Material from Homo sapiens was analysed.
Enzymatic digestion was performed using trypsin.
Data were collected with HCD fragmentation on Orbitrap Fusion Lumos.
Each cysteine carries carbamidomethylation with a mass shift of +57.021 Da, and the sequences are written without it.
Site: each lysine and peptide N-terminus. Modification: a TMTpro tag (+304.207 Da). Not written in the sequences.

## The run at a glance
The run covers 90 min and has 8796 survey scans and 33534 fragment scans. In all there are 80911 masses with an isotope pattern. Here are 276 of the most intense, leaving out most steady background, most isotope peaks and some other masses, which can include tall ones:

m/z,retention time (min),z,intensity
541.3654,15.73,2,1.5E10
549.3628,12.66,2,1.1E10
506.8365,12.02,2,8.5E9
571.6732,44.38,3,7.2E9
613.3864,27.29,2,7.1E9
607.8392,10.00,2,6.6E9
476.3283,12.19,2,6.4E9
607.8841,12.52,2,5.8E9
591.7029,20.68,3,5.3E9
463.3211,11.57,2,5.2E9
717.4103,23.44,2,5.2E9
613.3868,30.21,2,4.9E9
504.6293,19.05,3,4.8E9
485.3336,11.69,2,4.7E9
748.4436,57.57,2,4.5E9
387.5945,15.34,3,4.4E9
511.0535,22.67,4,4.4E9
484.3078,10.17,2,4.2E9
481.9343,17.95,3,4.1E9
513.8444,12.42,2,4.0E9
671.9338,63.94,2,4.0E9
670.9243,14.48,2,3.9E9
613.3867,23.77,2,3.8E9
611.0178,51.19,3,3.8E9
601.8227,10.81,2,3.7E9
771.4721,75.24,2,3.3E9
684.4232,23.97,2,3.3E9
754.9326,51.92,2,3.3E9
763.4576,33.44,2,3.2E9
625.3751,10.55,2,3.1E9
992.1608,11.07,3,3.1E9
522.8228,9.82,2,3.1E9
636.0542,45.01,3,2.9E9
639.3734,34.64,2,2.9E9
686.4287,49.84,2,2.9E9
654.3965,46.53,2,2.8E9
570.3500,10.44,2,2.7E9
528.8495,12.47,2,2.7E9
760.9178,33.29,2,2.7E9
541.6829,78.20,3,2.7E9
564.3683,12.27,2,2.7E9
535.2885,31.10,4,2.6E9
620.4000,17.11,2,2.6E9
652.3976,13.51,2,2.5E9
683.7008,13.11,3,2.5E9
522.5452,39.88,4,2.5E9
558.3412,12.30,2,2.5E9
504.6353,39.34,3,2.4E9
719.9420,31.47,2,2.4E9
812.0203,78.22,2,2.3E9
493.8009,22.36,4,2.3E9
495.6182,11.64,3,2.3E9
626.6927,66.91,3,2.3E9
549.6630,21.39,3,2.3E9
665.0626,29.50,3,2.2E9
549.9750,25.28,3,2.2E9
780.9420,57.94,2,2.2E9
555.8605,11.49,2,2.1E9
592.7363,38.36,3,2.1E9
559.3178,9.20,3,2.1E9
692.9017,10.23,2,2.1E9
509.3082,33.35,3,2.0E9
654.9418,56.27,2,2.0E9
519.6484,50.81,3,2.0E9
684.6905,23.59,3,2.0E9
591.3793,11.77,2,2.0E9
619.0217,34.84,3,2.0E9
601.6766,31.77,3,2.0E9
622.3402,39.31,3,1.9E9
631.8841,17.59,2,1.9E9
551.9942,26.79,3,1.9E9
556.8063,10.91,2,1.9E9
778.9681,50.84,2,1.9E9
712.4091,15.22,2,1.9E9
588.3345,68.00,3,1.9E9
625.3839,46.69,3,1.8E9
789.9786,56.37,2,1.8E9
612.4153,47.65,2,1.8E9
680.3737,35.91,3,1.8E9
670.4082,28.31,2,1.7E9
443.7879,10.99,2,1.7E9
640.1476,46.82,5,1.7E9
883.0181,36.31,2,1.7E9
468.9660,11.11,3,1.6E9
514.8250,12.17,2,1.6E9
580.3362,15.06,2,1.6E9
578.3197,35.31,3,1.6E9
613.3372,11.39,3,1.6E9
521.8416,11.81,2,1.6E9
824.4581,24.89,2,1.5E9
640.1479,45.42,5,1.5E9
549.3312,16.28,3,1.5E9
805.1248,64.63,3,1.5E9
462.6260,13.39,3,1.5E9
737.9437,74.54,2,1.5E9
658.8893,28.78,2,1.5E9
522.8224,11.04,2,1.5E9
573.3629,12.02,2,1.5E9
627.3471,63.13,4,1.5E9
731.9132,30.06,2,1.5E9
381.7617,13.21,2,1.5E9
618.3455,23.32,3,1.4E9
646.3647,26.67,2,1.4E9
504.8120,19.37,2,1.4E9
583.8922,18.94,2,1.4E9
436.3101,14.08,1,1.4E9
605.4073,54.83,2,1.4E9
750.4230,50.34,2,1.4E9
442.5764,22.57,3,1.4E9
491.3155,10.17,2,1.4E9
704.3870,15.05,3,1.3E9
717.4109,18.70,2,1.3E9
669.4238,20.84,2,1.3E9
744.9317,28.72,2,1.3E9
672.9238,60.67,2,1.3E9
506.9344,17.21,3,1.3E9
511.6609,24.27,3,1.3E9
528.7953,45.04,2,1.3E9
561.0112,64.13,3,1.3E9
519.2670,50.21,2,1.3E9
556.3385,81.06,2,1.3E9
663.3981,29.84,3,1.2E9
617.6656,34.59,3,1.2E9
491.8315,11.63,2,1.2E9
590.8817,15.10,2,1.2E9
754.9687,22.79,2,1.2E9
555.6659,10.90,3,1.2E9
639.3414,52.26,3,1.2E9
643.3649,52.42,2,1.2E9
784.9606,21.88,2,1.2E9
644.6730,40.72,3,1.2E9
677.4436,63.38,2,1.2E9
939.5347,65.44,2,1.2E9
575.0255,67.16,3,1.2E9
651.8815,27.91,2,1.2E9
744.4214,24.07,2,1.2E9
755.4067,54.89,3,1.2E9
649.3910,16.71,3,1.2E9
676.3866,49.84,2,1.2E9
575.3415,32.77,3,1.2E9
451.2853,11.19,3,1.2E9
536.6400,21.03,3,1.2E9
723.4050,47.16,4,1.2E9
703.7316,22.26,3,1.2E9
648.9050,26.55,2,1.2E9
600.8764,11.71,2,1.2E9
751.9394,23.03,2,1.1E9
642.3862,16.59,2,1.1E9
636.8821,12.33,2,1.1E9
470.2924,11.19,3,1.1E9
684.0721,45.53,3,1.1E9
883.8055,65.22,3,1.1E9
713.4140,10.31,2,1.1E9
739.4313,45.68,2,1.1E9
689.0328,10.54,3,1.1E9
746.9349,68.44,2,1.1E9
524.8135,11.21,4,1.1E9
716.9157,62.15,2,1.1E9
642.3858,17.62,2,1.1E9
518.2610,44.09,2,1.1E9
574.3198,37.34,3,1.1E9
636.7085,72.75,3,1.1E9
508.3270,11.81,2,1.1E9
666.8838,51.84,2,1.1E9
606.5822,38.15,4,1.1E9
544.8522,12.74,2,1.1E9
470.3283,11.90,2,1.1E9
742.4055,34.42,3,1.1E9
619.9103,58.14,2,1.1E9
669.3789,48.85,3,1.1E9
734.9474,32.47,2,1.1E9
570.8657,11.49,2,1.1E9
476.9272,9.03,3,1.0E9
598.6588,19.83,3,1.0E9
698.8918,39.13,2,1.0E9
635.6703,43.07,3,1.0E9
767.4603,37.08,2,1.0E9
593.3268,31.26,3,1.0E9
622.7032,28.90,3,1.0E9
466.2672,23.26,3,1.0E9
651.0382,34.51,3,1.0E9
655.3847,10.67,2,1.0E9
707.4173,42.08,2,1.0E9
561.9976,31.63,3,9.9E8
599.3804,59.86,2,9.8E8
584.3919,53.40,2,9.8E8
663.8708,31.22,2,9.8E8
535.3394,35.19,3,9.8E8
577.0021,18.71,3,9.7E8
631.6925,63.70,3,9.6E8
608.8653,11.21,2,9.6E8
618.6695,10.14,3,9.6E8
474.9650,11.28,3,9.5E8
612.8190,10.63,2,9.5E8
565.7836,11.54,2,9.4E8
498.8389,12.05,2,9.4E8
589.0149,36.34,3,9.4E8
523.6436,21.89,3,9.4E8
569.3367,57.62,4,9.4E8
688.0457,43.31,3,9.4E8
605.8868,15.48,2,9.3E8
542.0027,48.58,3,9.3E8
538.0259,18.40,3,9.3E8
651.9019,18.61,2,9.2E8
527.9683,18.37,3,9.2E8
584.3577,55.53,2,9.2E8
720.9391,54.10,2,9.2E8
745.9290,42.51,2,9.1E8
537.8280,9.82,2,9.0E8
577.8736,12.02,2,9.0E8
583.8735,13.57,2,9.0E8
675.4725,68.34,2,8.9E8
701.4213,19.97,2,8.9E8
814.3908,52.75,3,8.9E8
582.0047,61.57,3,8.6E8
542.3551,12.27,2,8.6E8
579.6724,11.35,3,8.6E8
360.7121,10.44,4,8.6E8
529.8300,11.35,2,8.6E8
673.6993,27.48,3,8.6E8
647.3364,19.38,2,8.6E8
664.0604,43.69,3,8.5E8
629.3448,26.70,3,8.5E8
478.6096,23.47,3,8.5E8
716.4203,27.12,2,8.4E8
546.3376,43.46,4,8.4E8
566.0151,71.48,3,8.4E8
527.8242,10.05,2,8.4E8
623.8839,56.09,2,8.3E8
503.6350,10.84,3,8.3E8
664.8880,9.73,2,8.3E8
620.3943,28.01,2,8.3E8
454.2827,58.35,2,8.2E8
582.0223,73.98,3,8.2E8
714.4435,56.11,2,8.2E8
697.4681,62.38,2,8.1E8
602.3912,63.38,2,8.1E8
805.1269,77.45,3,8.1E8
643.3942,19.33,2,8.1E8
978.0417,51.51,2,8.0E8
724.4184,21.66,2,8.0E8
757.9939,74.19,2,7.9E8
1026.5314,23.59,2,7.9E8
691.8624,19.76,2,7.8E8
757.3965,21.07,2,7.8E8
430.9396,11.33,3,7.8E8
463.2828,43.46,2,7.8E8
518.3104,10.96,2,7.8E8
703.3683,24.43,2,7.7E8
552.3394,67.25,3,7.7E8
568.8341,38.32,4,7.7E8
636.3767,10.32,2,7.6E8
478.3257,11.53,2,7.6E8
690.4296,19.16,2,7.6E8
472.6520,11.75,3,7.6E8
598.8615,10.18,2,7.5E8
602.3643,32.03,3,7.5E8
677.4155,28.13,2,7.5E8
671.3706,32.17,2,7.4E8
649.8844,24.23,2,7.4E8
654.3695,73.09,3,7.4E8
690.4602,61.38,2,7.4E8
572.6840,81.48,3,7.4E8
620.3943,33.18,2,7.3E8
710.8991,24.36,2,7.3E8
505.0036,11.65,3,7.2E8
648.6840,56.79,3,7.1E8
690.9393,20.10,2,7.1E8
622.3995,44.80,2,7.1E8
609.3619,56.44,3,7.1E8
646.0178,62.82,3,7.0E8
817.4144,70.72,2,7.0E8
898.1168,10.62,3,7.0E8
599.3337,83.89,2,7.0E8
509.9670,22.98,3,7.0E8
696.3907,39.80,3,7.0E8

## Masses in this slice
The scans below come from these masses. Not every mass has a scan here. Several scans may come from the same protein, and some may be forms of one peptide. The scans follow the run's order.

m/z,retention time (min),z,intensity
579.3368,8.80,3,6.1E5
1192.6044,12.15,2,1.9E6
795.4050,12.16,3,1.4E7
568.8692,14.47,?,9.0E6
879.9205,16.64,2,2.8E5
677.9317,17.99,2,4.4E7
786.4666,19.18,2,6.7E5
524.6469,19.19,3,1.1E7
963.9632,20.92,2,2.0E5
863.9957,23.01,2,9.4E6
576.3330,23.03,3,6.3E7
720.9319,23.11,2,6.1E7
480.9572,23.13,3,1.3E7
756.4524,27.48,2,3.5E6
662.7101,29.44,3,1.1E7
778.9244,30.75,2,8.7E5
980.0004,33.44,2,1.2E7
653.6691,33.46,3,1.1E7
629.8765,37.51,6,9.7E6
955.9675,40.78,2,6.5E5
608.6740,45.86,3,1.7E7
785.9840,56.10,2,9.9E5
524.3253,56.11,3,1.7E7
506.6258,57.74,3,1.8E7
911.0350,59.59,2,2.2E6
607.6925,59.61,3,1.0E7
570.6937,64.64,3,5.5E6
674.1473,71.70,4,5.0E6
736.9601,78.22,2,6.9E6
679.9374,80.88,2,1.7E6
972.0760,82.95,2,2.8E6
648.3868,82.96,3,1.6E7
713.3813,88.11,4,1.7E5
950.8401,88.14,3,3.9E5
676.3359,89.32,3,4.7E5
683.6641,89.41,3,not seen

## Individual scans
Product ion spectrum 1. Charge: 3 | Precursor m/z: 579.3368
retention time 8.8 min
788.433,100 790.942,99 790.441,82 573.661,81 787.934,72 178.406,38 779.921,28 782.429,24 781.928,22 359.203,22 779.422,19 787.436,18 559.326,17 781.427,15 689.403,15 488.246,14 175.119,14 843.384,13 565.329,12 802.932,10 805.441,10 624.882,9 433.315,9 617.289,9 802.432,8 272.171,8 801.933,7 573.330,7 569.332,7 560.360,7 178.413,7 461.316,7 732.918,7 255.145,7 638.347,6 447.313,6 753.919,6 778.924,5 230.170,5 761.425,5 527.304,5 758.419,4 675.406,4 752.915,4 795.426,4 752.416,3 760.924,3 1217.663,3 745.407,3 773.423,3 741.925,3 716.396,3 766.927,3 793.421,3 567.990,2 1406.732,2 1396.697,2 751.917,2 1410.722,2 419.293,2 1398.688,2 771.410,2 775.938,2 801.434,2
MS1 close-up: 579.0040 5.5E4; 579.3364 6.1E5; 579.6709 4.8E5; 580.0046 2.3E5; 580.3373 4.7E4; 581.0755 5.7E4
Ion assignments: 175.12 y1, 255.15 y2-17, 272.17 y2, 359.20 y3, 447.31 b2^2, 461.32 b1, 488.25 y4, 560.36 b4^2, 573.33 parent-18^3, 573.66 parent-17^3, 617.29 y5, 624.88 b5^2, 638.35 y8^2, 689.40 b6^2, 732.92 b7^2, 843.38 y7
Matches:
- RKPEEESPR	0.99

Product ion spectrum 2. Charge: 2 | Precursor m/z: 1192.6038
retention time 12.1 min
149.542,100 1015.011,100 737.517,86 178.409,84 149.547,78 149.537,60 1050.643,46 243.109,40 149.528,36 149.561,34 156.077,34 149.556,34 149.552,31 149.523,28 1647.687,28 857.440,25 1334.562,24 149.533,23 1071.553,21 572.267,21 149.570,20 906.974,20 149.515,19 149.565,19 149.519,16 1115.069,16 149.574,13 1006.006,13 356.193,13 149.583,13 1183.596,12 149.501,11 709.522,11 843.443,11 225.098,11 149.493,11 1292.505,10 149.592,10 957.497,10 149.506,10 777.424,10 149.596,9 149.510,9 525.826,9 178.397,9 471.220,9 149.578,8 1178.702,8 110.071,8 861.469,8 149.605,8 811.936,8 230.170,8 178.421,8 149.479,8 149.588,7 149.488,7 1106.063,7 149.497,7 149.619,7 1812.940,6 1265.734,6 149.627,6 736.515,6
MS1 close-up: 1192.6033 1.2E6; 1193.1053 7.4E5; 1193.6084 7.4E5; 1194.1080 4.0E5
Ion assignments: 110.07 imm. H, 156.08 y1, 225.10 y2-18, 243.11 y2, 356.19 y3, 471.22 y4, 572.27 y5, 709.52 a1, 737.52 b1, 777.42 b10^2, 857.44 b11^2, 906.97 b12^2, 957.50 b13^2, 1006.01 b14-18^2, 1015.01 b14^2, 1050.64 b4, 1071.55 b15^2, 1106.06 b16-18^2, 1115.07 b16^2, 1178.70 b6, 1183.60 parent-18^2, 1265.73 b7, 1334.56 y13, 1647.69 y16, 1812.94 b12
Matches:
- KPTDGASSSNCVTDISH	0.99

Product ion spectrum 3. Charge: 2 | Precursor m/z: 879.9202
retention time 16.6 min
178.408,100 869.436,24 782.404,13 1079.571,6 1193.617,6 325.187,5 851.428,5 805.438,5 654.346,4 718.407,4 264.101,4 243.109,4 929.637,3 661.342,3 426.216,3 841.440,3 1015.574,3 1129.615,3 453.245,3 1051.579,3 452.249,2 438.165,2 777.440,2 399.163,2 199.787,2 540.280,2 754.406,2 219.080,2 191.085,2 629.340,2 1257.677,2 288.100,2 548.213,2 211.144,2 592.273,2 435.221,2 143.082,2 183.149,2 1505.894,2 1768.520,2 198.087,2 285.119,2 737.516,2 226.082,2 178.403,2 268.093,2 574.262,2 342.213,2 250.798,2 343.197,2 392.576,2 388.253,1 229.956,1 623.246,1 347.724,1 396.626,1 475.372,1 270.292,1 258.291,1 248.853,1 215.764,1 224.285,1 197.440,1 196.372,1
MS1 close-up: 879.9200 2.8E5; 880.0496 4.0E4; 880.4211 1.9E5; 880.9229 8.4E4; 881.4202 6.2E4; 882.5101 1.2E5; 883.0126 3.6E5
Ion assignments: 264.10 y2, 325.19 internal PLN, 438.17 y4, 452.25 b1, 453.25 internal PLNQ, 540.28 internal PLNQS, 548.21 y5-18, 654.35 b3, 718.41 b4-64, 754.41 a4, 782.40 b4, 805.44 b5-64, 841.44 a5, 851.43 b5-18, 869.44 b5, 1015.57 b7-64, 1051.58 a7, 1079.57 b7, 1129.62 b8-64, 1193.62 b8, 1257.68 b9-64
Matches:
- M(+15.99)TTQSPLNQSSMN	0.99

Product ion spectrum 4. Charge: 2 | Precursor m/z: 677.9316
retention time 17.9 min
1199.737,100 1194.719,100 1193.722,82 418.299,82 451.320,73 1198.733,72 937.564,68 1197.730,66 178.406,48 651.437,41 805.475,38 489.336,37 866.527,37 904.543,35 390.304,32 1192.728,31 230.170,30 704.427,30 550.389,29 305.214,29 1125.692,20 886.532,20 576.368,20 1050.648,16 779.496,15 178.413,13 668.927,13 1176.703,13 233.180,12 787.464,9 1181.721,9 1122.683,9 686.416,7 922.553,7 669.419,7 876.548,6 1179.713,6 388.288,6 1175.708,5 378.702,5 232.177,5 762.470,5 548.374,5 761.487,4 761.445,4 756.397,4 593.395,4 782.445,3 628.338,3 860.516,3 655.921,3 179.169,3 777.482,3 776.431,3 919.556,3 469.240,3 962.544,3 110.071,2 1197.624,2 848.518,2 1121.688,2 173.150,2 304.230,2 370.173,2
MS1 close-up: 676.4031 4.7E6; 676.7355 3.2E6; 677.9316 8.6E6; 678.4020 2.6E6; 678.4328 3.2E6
Ion assignments: 305.21 whole tag, 390.30 a1, 418.30 b1, 451.32 y1, 489.34 b2, 548.37 a3, 576.37 b3, 651.44 y3, 668.93 parent-18^2, 669.42 parent-17^2, 686.42 b4-18, 704.43 b4, 761.49 y4-18, 762.47 y4-17, 779.50 y4, 848.52 y5-18, 866.53 y5, 876.55 a6, 886.53 b6-18, 904.54 b6, 919.56 y6-18, 937.56 y6
Matches:
- IASQLSK	0.70

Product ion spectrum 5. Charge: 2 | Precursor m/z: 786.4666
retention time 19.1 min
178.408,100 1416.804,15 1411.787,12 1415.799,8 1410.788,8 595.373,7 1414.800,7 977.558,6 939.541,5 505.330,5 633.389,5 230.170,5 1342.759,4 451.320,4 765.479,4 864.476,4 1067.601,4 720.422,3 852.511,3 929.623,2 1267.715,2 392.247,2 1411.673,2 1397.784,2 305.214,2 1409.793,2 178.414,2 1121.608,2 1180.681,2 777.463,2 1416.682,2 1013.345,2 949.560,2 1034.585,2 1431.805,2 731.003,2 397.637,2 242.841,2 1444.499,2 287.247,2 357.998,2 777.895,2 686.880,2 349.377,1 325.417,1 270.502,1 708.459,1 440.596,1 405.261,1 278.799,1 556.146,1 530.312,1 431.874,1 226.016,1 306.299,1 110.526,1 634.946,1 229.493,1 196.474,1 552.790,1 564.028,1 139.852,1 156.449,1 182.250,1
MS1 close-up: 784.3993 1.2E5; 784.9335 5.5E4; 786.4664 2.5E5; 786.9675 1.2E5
Ion assignments: 305.21 whole tag, 392.25 b1, 451.32 y1, 505.33 b2, 595.37 y3, 633.39 b3, 708.46 y4, 720.42 b4, 765.48 y5, 777.46 parent-18^2, 852.51 y6, 864.48 b6, 939.54 y7, 949.56 a7, 977.56 b7, 1034.59 b8, 1067.60 y8, 1121.61 b9, 1180.68 y9
Matches:
- SLQSSGIGSK	0.99

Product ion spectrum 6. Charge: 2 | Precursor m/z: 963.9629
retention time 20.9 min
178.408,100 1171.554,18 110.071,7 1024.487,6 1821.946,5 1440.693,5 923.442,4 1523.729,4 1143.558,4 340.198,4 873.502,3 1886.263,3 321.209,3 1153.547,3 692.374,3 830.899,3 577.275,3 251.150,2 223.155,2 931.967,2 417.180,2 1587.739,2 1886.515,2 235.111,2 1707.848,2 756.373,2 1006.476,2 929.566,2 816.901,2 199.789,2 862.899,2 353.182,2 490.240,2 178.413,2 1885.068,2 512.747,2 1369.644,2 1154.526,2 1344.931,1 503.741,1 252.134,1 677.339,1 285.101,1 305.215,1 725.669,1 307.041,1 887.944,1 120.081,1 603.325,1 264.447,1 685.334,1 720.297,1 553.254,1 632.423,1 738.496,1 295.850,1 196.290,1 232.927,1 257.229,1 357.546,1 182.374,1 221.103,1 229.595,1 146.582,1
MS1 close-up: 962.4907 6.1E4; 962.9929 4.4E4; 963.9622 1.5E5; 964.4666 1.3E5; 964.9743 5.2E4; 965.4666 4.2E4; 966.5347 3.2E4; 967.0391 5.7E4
Ion assignments: 110.07 imm. H, 120.08 imm. F, 305.22 whole tag, 340.20 y3, 417.18 internal PTAM(+15.99), 677.34 b4-17, 692.37 y7-64, 756.37 y7, 862.90 b13^2, 923.44 b6, 931.97 parent-64^2, 1006.48 b7-18, 1024.49 b7, 1143.56 a8, 1153.55 b8-18, 1154.53 b8-17, 1171.55 b8, 1369.64 b10, 1440.69 b11, 1523.73 b12-64, 1587.74 b12
Matches:
- SQSSNDTFPTAM(+15.99)HIA	0.99

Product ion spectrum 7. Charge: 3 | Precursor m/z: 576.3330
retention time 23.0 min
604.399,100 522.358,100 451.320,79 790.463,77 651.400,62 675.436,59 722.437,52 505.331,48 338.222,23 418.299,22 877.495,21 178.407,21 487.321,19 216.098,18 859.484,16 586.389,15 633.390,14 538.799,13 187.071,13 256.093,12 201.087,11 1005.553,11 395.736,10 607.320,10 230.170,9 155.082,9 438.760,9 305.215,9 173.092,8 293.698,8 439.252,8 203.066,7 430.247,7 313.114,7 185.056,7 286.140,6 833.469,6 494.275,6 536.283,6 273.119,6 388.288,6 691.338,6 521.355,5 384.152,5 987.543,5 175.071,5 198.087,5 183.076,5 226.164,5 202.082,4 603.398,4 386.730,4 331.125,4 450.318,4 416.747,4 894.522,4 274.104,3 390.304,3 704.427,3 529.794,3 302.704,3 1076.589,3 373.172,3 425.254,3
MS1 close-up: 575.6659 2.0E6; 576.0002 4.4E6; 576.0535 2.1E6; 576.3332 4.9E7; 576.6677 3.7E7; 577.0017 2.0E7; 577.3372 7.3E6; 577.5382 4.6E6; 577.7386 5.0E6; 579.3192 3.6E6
Ion assignments: 173.09 internal AE-28, 175.07 internal DS-28, 183.08 internal AE-18, 185.06 internal DS-18, 187.07 internal AD, 198.09 internal SQ-18, 201.09 internal AE, 203.07 internal DS, 216.10 internal SQ, 226.16 y1^2, 256.09 internal ADS-18, 274.10 internal ADS, 286.14 internal VAD, 305.22 whole tag, 313.11 internal DSQ-18, 331.13 internal DSQ, 373.17 internal SVAD, 390.30 a1, 416.75 y5-18^2, 418.30 b1, 451.32 y1, 487.32 b2-18, 505.33 b2, 522.36 y2, 586.39 b3-18, 604.40 b3, 633.39 y3-18, 651.40 y3, 675.44 b4, 704.43 y4-18, 722.44 y4, 790.46 b5, 833.47 y5-17, 859.48 b6-18, 877.50 b6, 987.54 b7-18, 1005.55 b7, 1076.59 b8
Matches:
- LSVADSQAEAK	0.99

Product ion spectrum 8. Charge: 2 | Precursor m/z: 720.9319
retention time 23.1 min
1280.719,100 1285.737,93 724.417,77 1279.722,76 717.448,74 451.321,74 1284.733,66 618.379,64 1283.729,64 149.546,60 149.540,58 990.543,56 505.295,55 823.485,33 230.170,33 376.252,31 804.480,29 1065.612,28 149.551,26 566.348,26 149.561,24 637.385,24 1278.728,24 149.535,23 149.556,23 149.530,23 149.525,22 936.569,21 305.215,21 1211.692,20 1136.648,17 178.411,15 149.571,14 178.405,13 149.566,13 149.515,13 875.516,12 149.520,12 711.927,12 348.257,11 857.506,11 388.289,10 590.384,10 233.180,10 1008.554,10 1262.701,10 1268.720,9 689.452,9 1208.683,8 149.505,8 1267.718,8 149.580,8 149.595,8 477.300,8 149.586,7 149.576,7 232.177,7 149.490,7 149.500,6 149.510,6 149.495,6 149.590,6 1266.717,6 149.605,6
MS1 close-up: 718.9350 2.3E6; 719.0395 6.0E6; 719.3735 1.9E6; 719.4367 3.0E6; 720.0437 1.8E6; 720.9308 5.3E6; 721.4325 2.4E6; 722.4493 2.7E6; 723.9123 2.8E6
Ion assignments: 305.22 whole tag, 348.26 a1, 376.25 b1, 451.32 y1, 477.30 a2, 505.30 b2, 566.35 y2, 590.38 a3, 618.38 b3, 637.39 y3, 689.45 a4, 711.93 parent-18^2, 717.45 b4, 724.42 y4, 804.48 b5, 823.49 y5, 857.51 b6-18, 875.52 b6, 936.57 y6, 990.54 b7, 1065.61 y7
Matches:
- AELVSADK	0.99

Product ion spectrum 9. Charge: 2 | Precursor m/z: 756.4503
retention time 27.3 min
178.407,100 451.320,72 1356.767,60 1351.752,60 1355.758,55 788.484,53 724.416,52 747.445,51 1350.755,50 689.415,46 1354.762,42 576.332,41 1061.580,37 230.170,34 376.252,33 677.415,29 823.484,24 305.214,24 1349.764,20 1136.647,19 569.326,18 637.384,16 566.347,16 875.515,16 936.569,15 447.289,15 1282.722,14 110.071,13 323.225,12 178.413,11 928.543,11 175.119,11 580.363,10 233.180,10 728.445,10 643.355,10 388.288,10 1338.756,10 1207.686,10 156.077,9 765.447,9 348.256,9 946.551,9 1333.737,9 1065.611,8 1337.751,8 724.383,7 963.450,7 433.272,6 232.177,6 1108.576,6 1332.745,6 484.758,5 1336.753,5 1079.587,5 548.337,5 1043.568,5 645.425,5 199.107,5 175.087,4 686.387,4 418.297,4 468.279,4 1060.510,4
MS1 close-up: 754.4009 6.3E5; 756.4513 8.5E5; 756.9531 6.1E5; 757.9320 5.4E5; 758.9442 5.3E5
Compared with scan 8, this peptide measures about 71.04 Da heavier. Shared peaks include scan 8's b1, y1, y2, y3, y4, y5, y6 and y7. Moved by the same mass: that scan's b2 to 576.33 (b3 here), b3 to 689.42 (b4 here), b4 to 788.48 (b5 here), b5 to 875.52 (b6 here), b6 to 946.55 (b7 here).
Ion assignments: 305.21 whole tag, 348.26 a1, 376.25 b1, 447.29 b2, 451.32 y1, 548.34 a3, 566.35 y2, 576.33 b3, 637.38 y3, 689.42 b4, 724.42 y4, 747.45 parent-18^2, 788.48 b5, 823.48 y5, 875.52 b6, 928.54 b7-18, 936.57 y6, 946.55 b7, 1043.57 b8-18, 1061.58 b8, 1065.61 y7, 1136.65 y8
Matches:
- AAELVSADK	0.99

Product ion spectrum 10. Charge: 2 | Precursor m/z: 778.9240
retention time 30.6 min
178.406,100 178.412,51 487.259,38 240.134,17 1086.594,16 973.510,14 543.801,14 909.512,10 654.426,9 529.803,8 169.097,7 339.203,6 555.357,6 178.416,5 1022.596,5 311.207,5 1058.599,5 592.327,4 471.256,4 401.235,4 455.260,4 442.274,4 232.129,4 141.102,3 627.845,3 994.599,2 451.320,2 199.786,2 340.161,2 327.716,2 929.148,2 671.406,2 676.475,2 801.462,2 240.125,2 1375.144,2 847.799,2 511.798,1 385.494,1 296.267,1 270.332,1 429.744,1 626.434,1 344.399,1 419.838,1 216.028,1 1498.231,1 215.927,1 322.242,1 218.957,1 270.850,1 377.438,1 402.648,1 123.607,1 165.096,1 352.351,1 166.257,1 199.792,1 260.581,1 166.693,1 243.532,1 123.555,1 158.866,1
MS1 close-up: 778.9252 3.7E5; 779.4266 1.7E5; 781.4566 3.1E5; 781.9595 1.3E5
Ion assignments: 232.13 y2, 240.13 internal PAA, 339.20 internal PAAV, 442.27 b1, 471.26 y5, 487.26 b6^2, 543.80 b7^2, 555.36 b2, 592.33 b8^2, 626.43 a3, 627.85 b9^2, 654.43 b3, 801.46 b4, 909.51 b6-64, 973.51 b6, 1022.60 b7-64, 1058.60 a7, 1086.59 b7
Matches:
- HLVM(+15.99)GDIPAAVN	0.99

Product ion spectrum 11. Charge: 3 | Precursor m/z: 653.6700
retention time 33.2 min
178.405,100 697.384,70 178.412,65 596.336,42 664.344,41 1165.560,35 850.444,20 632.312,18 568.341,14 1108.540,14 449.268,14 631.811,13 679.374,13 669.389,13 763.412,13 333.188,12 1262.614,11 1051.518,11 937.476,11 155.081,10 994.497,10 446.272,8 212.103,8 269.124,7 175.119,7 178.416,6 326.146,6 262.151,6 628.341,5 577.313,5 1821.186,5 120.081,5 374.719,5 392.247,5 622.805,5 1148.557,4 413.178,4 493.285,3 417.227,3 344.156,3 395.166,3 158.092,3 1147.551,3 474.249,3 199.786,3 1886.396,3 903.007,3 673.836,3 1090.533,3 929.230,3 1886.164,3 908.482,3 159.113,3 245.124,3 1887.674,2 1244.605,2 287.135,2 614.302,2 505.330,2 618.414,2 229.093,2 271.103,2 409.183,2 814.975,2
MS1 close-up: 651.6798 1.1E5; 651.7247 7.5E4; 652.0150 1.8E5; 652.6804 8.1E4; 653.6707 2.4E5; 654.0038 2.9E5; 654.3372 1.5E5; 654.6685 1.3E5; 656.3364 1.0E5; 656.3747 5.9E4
Ion assignments: 120.08 imm. F, 155.08 internal PG, 158.09 y1-17, 175.12 y1, 212.10 internal PGG, 229.09 internal GGGG, 245.12 y2-17, 262.15 y2, 269.12 internal PGGG, 326.15 internal PGGGG, 333.19 y3, 392.25 b1, 413.18 internal PGGGGS, 446.27 y4, 449.27 b2, 568.34 a3, 577.31 y5, 596.34 b3, 622.81 y14-18^2, 631.81 y14^2, 632.31 y14^2 isotope, 664.34 y6, 669.39 a4, 679.37 b4-18, 697.38 b4, 763.41 y7, 850.44 y8, 908.48 b7, 937.48 y9, 994.50 y10, 1051.52 y11, 1090.53 y12-18, 1108.54 y12, 1147.55 y13-18, 1148.56 y13-18 isotope, 1165.56 y13, 1244.61 y14-18, 1262.61 y14
Matches:
- SGFTPGGGGSSVSMIASR	0.99

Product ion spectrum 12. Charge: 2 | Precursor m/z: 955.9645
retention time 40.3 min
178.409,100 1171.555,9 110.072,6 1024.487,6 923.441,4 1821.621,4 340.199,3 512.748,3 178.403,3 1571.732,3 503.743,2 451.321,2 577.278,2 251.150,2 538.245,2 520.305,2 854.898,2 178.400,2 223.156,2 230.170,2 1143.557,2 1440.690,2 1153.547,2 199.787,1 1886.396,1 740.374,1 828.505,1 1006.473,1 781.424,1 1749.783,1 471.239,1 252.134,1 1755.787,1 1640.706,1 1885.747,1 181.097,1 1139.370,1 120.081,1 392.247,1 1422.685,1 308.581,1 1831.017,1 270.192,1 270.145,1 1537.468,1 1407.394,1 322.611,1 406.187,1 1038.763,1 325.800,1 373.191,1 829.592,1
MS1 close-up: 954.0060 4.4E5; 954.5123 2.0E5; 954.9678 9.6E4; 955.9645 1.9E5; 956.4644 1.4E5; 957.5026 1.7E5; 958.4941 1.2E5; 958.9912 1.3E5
Against scan 6, the neutral mass is about 16.00 Da lighter. Recurring here: that scan's b6, b7, b8, b11 and y3. Shifted by that mass, divided by the ion's charge: that scan's b12 to 1571.73, b13^2 to 854.90, y7 to 740.37.
Ion assignments: 110.07 imm. H, 120.08 imm. F, 252.13 internal PTA-18, 270.15 internal PTA, 340.20 y3, 392.25 b1, 471.24 y4, 520.31 b2, 538.25 internal PTAMH, 740.37 y7, 854.90 b13^2, 923.44 b6, 1006.47 b7-18, 1024.49 b7, 1143.56 a8, 1153.55 b8-18, 1171.56 b8, 1422.69 b11-18, 1440.69 b11, 1571.73 b12
Matches:
- SQSSNDTFPTAMHIA	0.99

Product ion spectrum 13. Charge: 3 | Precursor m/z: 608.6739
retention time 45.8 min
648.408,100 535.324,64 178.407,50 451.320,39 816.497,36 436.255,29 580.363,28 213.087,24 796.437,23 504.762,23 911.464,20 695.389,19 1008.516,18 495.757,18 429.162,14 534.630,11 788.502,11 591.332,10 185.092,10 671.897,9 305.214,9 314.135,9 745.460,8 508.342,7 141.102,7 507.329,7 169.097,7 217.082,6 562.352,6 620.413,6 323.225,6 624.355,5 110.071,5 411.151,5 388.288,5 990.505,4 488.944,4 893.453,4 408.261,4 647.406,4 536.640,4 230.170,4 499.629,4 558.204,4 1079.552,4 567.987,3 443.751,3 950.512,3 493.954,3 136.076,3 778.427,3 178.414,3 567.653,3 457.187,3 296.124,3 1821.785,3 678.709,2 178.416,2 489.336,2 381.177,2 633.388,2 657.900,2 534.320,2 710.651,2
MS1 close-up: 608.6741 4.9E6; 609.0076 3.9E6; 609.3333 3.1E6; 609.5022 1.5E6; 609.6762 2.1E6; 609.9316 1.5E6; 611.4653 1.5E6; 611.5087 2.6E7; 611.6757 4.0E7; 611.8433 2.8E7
Ion assignments: 141.10 internal PA-28, 169.10 internal PA, 185.09 internal PD-28, 213.09 internal PD, 217.08 internal DT, 296.12 internal PDT-18, 305.21 whole tag, 314.14 internal PDT, 381.18 internal PAPD, 408.26 a1, 429.16 internal PDTD, 436.26 b1, 451.32 y1, 495.76 y6-18^2, 504.76 y6^2, 507.33 a2, 535.32 b2, 558.20 internal PDTDE, 562.35 y2-18, 580.36 y2, 620.41 a3, 648.41 b3, 695.39 y3, 745.46 b4, 778.43 y4-18, 788.50 a5, 796.44 y4, 816.50 b5, 893.45 y5-18, 911.46 y5, 990.51 y6-18, 1008.52 y6, 1079.55 y7
Matches:
- MVLPAPDTDEK	0.99

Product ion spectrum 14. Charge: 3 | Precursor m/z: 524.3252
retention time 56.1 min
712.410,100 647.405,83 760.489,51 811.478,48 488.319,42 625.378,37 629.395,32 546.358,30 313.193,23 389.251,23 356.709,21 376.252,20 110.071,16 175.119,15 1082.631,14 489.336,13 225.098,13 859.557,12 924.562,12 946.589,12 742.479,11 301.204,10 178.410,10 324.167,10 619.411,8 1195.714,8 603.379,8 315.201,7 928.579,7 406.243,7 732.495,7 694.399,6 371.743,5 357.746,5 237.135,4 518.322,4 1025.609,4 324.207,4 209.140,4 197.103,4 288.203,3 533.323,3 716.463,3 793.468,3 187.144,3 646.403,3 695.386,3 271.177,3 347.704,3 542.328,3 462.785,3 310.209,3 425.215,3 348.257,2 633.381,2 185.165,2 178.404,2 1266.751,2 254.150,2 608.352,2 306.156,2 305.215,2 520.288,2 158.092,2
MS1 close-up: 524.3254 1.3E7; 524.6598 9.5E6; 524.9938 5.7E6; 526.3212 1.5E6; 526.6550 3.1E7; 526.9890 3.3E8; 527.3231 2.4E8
Ion assignments: 110.07 imm. H, 158.09 y1-17, 175.12 y1, 197.10 internal SH-28, 209.14 internal HV-28, 225.10 internal SH, 237.14 internal HV, 271.18 y2-17, 288.20 y2, 305.22 whole tag, 306.16 internal VSH-18, 313.19 y5^2, 324.17 internal VSH, 347.70 y6-18^2, 348.26 a1, 356.71 y6^2, 376.25 b1, 389.25 y3, 406.24 y7^2, 425.22 internal SHVT, 462.79 y8^2, 488.32 y4, 489.34 b2, 518.32 parent-18^3, 533.32 b8-18^2, 542.33 b8^2, 546.36 b3, 608.35 y5-17, 619.41 a4, 625.38 y5, 629.40 b4-18, 633.38 b10-18^2, 647.41 b4, 694.40 y6-18, 695.39 y6-17, 712.41 y6, 732.50 a5, 742.48 b5-18, 760.49 b5, 793.47 y7-18, 811.48 y7, 859.56 b6, 924.56 y8, 928.58 b7-18, 946.59 b7, 1025.61 y9, 1082.63 y10, 1195.71 y11
Matches:
- ALGTLVSHVTLR	0.99

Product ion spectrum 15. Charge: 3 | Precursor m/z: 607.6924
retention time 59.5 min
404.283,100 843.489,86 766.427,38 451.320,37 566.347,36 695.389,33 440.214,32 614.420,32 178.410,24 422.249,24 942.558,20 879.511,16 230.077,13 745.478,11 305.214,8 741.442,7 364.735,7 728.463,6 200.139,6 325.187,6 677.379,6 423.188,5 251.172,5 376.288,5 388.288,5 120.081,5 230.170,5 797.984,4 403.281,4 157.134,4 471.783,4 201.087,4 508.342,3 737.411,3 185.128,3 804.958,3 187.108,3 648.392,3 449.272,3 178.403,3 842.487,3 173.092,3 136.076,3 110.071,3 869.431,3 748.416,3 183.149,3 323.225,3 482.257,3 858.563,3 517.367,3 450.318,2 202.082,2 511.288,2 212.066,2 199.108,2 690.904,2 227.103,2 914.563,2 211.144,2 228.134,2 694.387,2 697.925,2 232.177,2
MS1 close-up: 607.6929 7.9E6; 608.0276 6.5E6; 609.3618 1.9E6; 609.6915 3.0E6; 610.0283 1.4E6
Ion assignments: 157.13 internal LA-28, 173.09 internal AE-28, 183.15 internal PI-28, 185.13 internal LA, 200.14 internal IN-28, 201.09 internal AE, 202.08 internal ND-28, 211.14 internal PI, 228.13 internal IN, 230.08 internal ND, 305.21 whole tag, 325.19 internal PIN, 376.29 a1, 404.28 b1, 440.21 internal PIND, 451.32 y1, 566.35 y2, 614.42 b3, 677.38 y3-18, 695.39 y3, 728.46 b4, 748.42 y4-18, 766.43 y4, 843.49 b5, 879.51 y5, 914.56 a6, 942.56 b6
Matches:
- VPINDVLAEDK	0.99

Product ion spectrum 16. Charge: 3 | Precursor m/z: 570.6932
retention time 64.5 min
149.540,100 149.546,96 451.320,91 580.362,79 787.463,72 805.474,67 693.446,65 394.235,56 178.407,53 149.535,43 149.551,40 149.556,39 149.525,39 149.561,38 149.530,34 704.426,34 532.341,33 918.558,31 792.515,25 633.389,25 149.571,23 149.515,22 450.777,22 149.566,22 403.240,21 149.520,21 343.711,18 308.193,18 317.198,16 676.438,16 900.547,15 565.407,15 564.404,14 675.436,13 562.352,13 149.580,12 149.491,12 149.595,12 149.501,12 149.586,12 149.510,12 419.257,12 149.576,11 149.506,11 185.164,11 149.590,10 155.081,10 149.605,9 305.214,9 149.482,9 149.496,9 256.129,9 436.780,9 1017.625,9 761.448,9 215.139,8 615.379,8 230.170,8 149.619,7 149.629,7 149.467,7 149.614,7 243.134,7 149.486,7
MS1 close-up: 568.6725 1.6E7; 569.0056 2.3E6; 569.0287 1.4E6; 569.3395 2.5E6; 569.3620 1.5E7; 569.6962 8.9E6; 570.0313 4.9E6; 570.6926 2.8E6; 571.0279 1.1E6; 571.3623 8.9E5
Ion assignments: 305.21 whole tag, 419.26 b1, 451.32 y1, 532.34 b2, 562.35 y2-18, 580.36 y2, 615.38 b3-18, 633.39 b3, 675.44 y3-18, 693.45 y3, 704.43 b4, 787.46 b5-18, 792.52 y4, 805.47 b5, 900.55 b6-18, 918.56 b6, 1017.63 b7
Matches:
- NLTATLVLEK	0.99

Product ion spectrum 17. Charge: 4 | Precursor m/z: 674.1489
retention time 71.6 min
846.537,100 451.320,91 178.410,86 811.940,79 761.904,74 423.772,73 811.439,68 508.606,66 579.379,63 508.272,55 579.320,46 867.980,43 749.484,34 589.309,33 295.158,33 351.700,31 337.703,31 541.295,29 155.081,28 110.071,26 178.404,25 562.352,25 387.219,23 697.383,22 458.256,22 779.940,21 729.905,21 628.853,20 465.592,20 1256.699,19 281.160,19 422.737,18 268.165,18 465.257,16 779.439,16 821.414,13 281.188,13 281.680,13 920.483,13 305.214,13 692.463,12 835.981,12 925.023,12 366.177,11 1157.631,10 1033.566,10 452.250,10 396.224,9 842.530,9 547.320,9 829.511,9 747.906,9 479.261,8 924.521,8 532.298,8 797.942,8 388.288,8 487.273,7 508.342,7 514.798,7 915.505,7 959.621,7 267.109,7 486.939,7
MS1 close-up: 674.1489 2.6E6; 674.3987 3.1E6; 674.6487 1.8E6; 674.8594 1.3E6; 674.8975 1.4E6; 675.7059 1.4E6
Ion assignments: 110.07 imm. H, 155.08 internal PG, 267.11 internal HE, 268.17 internal LPG, 281.68 y2-17^2, 295.16 b2^2, 305.21 whole tag, 351.70 b3^2, 366.18 internal EVH, 387.22 b4^2, 396.22 internal PGLQ, 422.74 b5^2, 423.77 y5^2, 451.32 y1, 452.25 b1, 458.26 b6^2, 465.26 b10^3, 465.59 b10^3 isotope, 479.26 internal IEVH, 508.27 b11^3, 508.61 b11^3 isotope, 514.80 b7^2, 541.30 b12^3, 562.35 y2-17, 579.32 b8^2, 579.38 y2, 589.31 b2, 628.85 b9^2, 692.46 y3, 697.38 b10^2, 749.48 y4, 761.90 b11^2, 811.44 b12^2, 811.94 b12^2 isotope, 829.51 y5-17, 846.54 y5, 867.98 b13^2, 915.51 b6, 924.52 b14^2, 925.02 b14^2 isotope, 959.62 y6, 1157.63 b8, 1256.70 b9
Matches:
- M(+15.99)HIAAAIEVHEVLLPGLQK	0.99

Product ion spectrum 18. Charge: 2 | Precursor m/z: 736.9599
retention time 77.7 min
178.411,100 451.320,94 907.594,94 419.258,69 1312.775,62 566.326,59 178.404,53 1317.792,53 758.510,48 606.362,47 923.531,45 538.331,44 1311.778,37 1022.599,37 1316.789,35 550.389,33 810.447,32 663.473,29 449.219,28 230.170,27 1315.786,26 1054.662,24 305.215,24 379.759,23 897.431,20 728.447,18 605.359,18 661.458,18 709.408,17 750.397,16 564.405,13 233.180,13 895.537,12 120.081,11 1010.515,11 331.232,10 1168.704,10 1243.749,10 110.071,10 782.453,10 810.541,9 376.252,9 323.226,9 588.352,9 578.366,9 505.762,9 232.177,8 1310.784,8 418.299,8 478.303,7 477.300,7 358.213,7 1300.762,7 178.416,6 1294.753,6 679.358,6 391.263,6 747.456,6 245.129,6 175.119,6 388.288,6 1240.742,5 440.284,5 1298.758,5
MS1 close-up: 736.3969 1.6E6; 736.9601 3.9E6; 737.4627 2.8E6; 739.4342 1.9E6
Ion assignments: 120.08 imm. F, 245.13 internal FP, 305.22 whole tag, 358.21 internal PFL, 391.26 a1, 419.26 b1, 451.32 y1, 538.33 a2, 550.39 y2, 566.33 b2, 663.47 y3, 728.45 parent-17^2, 782.45 a4, 810.45 b4, 810.54 y4, 895.54 a5, 907.59 y5, 923.53 b5, 1022.60 b6, 1054.66 y6
Matches:
- NFPFLVK	0.99

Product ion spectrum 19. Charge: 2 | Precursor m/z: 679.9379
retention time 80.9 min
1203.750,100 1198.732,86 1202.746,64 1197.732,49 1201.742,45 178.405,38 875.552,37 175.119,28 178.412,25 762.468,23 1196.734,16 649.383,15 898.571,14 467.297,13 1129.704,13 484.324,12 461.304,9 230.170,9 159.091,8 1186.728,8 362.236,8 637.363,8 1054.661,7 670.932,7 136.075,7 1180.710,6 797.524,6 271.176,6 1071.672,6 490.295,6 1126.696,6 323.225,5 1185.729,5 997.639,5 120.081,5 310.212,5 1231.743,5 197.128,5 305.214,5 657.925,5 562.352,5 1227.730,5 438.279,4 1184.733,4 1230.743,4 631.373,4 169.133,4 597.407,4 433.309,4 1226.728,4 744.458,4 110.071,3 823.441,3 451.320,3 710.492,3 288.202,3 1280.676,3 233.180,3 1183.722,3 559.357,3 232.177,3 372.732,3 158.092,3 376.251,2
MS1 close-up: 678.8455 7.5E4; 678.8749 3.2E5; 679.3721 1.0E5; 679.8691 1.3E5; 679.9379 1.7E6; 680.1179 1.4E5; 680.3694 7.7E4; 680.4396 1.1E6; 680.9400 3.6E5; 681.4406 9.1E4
Ion assignments: 158.09 y1-17, 175.12 y1, 271.18 y2-17, 288.20 y2, 305.21 whole tag, 310.21 internal LPV, 362.24 b1, 433.31 a2, 461.30 b2, 467.30 y4-17, 484.32 y4, 562.35 b3, 597.41 y5, 631.37 b4-18, 649.38 b4, 670.93 parent-18^2, 710.49 y6, 744.46 b5-18, 762.47 b5, 797.52 y7, 875.55 b6, 898.57 y8, 997.64 y9, 1071.67 b8
Matches:
- GVTSILPVLR	0.99

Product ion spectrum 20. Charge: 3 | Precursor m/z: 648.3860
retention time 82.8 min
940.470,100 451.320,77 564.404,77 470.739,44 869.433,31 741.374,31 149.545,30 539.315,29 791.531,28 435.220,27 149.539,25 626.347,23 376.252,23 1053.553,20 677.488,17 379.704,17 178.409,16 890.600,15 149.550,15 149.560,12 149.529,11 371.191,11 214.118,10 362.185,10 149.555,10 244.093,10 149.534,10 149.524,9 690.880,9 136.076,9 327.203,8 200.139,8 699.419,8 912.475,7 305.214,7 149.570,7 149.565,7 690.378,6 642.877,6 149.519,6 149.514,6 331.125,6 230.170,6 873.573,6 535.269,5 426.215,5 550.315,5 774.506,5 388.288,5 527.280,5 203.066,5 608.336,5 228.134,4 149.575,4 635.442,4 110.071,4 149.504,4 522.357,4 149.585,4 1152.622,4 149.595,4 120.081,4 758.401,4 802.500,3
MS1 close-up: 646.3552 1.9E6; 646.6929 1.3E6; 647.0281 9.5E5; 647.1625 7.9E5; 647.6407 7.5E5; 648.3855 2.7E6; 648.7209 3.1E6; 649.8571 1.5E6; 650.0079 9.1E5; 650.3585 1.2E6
Ion assignments: 136.08 imm. Y, 200.14 internal NL-28, 203.07 internal SD, 214.12 internal VN, 228.13 internal NL, 244.09 internal DQ, 305.21 whole tag, 327.20 internal IVN, 331.13 internal SDQ, 376.25 b1, 451.32 y1, 539.32 b2, 564.40 y2, 608.34 b3-18, 626.35 b3, 677.49 y3, 741.37 b4, 774.51 y4-17, 791.53 y4, 869.43 b5, 873.57 y5-17, 890.60 y5, 912.48 a6, 940.47 b6, 1053.55 b7, 1152.62 b8
Matches:
- AYSDQAIVNLLK	0.99

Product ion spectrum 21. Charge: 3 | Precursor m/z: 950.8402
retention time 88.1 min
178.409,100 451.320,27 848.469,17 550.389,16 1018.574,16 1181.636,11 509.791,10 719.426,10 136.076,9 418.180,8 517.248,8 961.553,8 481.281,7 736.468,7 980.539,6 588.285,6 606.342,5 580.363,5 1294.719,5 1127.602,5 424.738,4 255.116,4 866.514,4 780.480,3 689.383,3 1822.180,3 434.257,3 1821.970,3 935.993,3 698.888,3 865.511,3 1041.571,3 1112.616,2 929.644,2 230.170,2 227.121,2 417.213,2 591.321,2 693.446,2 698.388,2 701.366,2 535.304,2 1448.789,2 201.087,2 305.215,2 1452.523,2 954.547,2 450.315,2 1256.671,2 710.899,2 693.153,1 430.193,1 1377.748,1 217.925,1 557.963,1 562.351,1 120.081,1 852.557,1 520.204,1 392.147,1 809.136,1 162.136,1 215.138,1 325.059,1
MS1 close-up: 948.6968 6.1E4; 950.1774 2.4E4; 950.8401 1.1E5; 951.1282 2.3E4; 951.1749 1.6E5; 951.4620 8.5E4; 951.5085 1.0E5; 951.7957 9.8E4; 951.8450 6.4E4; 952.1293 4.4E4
Ion assignments: 120.08 imm. F, 136.08 imm. Y, 201.09 internal AE, 215.14 internal LT, 305.22 whole tag, 392.15 internal FDE, 430.19 internal TAEQ, 434.26 b1, 451.32 y1, 520.20 internal EQFD, 535.30 b2, 550.39 y2, 606.34 b3, 719.43 b4, 736.47 y3, 848.47 b5, 865.51 y4, 961.55 b6, 980.54 y5, 1018.57 b7, 1127.60 y6, 1181.64 b8, 1294.72 b9, 1377.75 b10-18, 1448.79 b11-18
Matches:
- ETAIELGYLTAEQFDEWVK	0.99

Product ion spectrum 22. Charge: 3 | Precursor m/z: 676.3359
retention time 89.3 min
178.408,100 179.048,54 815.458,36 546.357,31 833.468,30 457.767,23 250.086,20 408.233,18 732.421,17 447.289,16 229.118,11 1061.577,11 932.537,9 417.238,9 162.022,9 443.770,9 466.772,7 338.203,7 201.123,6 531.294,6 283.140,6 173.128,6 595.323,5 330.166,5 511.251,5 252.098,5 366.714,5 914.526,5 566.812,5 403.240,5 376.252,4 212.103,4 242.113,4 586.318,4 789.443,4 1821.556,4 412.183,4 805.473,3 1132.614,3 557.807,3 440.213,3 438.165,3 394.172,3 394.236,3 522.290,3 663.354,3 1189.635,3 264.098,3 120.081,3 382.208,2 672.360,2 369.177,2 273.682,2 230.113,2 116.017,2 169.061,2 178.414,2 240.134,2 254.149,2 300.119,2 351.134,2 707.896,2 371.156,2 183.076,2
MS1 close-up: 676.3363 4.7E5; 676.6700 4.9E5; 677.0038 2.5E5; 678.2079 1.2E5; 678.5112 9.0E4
Ion assignments: 173.13 internal TV-28, 179.05 y1, 201.12 internal TV, 212.10 internal GAT-18, 229.12 internal VE, 230.11 internal GAT, 250.09 y2, 330.17 internal TVE, 351.13 y3, 376.25 b1, 438.17 y4, 447.29 b2, 546.36 b3, 732.42 b5, 805.47 a6, 815.46 b6-18, 833.47 b6, 914.53 b7-18, 932.54 b7, 1061.58 b8, 1132.61 b9, 1189.64 b10
Matches:
- AAVEGTVEAGATVESTAC	0.99

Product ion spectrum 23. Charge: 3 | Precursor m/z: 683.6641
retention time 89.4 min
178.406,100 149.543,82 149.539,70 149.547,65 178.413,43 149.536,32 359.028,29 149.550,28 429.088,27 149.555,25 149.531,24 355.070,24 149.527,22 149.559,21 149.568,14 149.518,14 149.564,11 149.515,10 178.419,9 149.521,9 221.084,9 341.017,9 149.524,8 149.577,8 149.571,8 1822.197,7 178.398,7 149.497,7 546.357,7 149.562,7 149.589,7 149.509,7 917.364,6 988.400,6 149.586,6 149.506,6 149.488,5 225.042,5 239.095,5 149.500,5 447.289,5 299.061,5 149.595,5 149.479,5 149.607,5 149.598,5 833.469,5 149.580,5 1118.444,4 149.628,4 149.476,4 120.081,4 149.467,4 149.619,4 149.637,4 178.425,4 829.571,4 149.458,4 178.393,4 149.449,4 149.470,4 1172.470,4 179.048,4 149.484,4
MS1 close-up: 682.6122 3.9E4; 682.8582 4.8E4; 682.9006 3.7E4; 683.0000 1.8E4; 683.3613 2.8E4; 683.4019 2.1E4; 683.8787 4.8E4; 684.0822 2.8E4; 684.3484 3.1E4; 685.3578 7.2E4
Ion assignments: 179.05 y1, 447.29 b2, 546.36 b3, 833.47 b6, 917.36 y9, 988.40 y10
Matches:
- AAVEGTVEAGATVESTAC + a sodium ion in place of a proton (+21.982 Da) (site open)	0.30

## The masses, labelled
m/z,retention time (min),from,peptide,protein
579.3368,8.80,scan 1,RKPEEESPR,NASP
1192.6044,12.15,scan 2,KPTDGASSSNCVTDISH,NASP
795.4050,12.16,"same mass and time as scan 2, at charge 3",KPTDGASSSNCVTDISH,NASP
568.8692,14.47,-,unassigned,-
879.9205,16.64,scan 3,M(+15.99)TTQSPLNQSSMN,GCN1
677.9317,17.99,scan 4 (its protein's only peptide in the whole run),IASQLSK (uncertain),"FSIP2, if the peptide is right (rests on one peptide)"
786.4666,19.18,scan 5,SLQSSGIGSK,GCN1
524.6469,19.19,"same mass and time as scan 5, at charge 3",SLQSSGIGSK,GCN1
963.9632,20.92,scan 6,SQSSNDTFPTAM(+15.99)HIA,FH
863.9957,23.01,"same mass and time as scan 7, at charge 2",LSVADSQAEAK,GCN1
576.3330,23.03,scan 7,LSVADSQAEAK,GCN1
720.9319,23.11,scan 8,AELVSADK,NASP
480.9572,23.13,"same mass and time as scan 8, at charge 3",AELVSADK,NASP
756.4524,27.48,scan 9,AAELVSADK,NASP
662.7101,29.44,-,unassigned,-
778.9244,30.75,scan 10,HLVM(+15.99)GDIPAAVN,NASP
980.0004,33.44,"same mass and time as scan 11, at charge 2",SGFTPGGGGSSVSMIASR,NASP
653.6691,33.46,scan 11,SGFTPGGGGSSVSMIASR,NASP
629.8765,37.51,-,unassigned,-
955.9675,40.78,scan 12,SQSSNDTFPTAMHIA,FH
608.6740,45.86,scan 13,MVLPAPDTDEK,GCN1
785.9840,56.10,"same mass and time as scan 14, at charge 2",ALGTLVSHVTLR,GCN1
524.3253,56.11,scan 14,ALGTLVSHVTLR,GCN1
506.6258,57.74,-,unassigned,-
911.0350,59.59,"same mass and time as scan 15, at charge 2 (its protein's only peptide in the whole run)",VPINDVLAEDK,MRPS22 (rests on one peptide)
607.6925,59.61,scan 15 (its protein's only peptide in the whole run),VPINDVLAEDK,MRPS22 (rests on one peptide)
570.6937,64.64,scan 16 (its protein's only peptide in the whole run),NLTATLVLEK,HAUS1 (rests on one peptide)
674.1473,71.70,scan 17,M(+15.99)HIAAAIEVHEVLLPGLQK,FH
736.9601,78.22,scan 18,NFPFLVK,PRKACA
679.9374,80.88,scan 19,GVTSILPVLR,GCN1
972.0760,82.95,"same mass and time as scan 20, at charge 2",AYSDQAIVNLLK,GCN1
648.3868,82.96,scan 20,AYSDQAIVNLLK,GCN1
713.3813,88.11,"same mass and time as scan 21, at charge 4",ETAIELGYLTAEQFDEWVK,FH
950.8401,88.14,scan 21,ETAIELGYLTAEQFDEWVK,FH
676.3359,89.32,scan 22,AAVEGTVEAGATVESTAC,NASP
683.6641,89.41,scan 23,"AAVEGTVEAGATVESTAC and a sodium ion in place of a proton (+21.982 Da), position not fixed by the fragments (only a guess)","NASP, if the peptide is right"

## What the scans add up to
- Scans 1, 2, 8, 9, 10, 11 and 22: 7 peptides of Nuclear autoantigenic sperm protein (NASP, P49321). These scans cover residues 12-20, 53-64, 680-714, 720-728 and 771-788 of its 788 residues. Scan 23 may belong here too.
- Scans 3, 5, 7, 13, 14, 19 and 20: 7 peptides of Stalled ribosome sensor GCN1 (GCN1, Q92616). These scans cover residues 92-101, 499-509, 713-725, 915-926, 1111-1121, 2260-2269 and 2610-2621 of its 2671 residues.
- Scans 6, 12, 17 and 21: 3 peptides of Fumarate hydratase, mitochondrial (FH, P07954). These scans cover residues 184-213 and 484-502 of its 510 residues.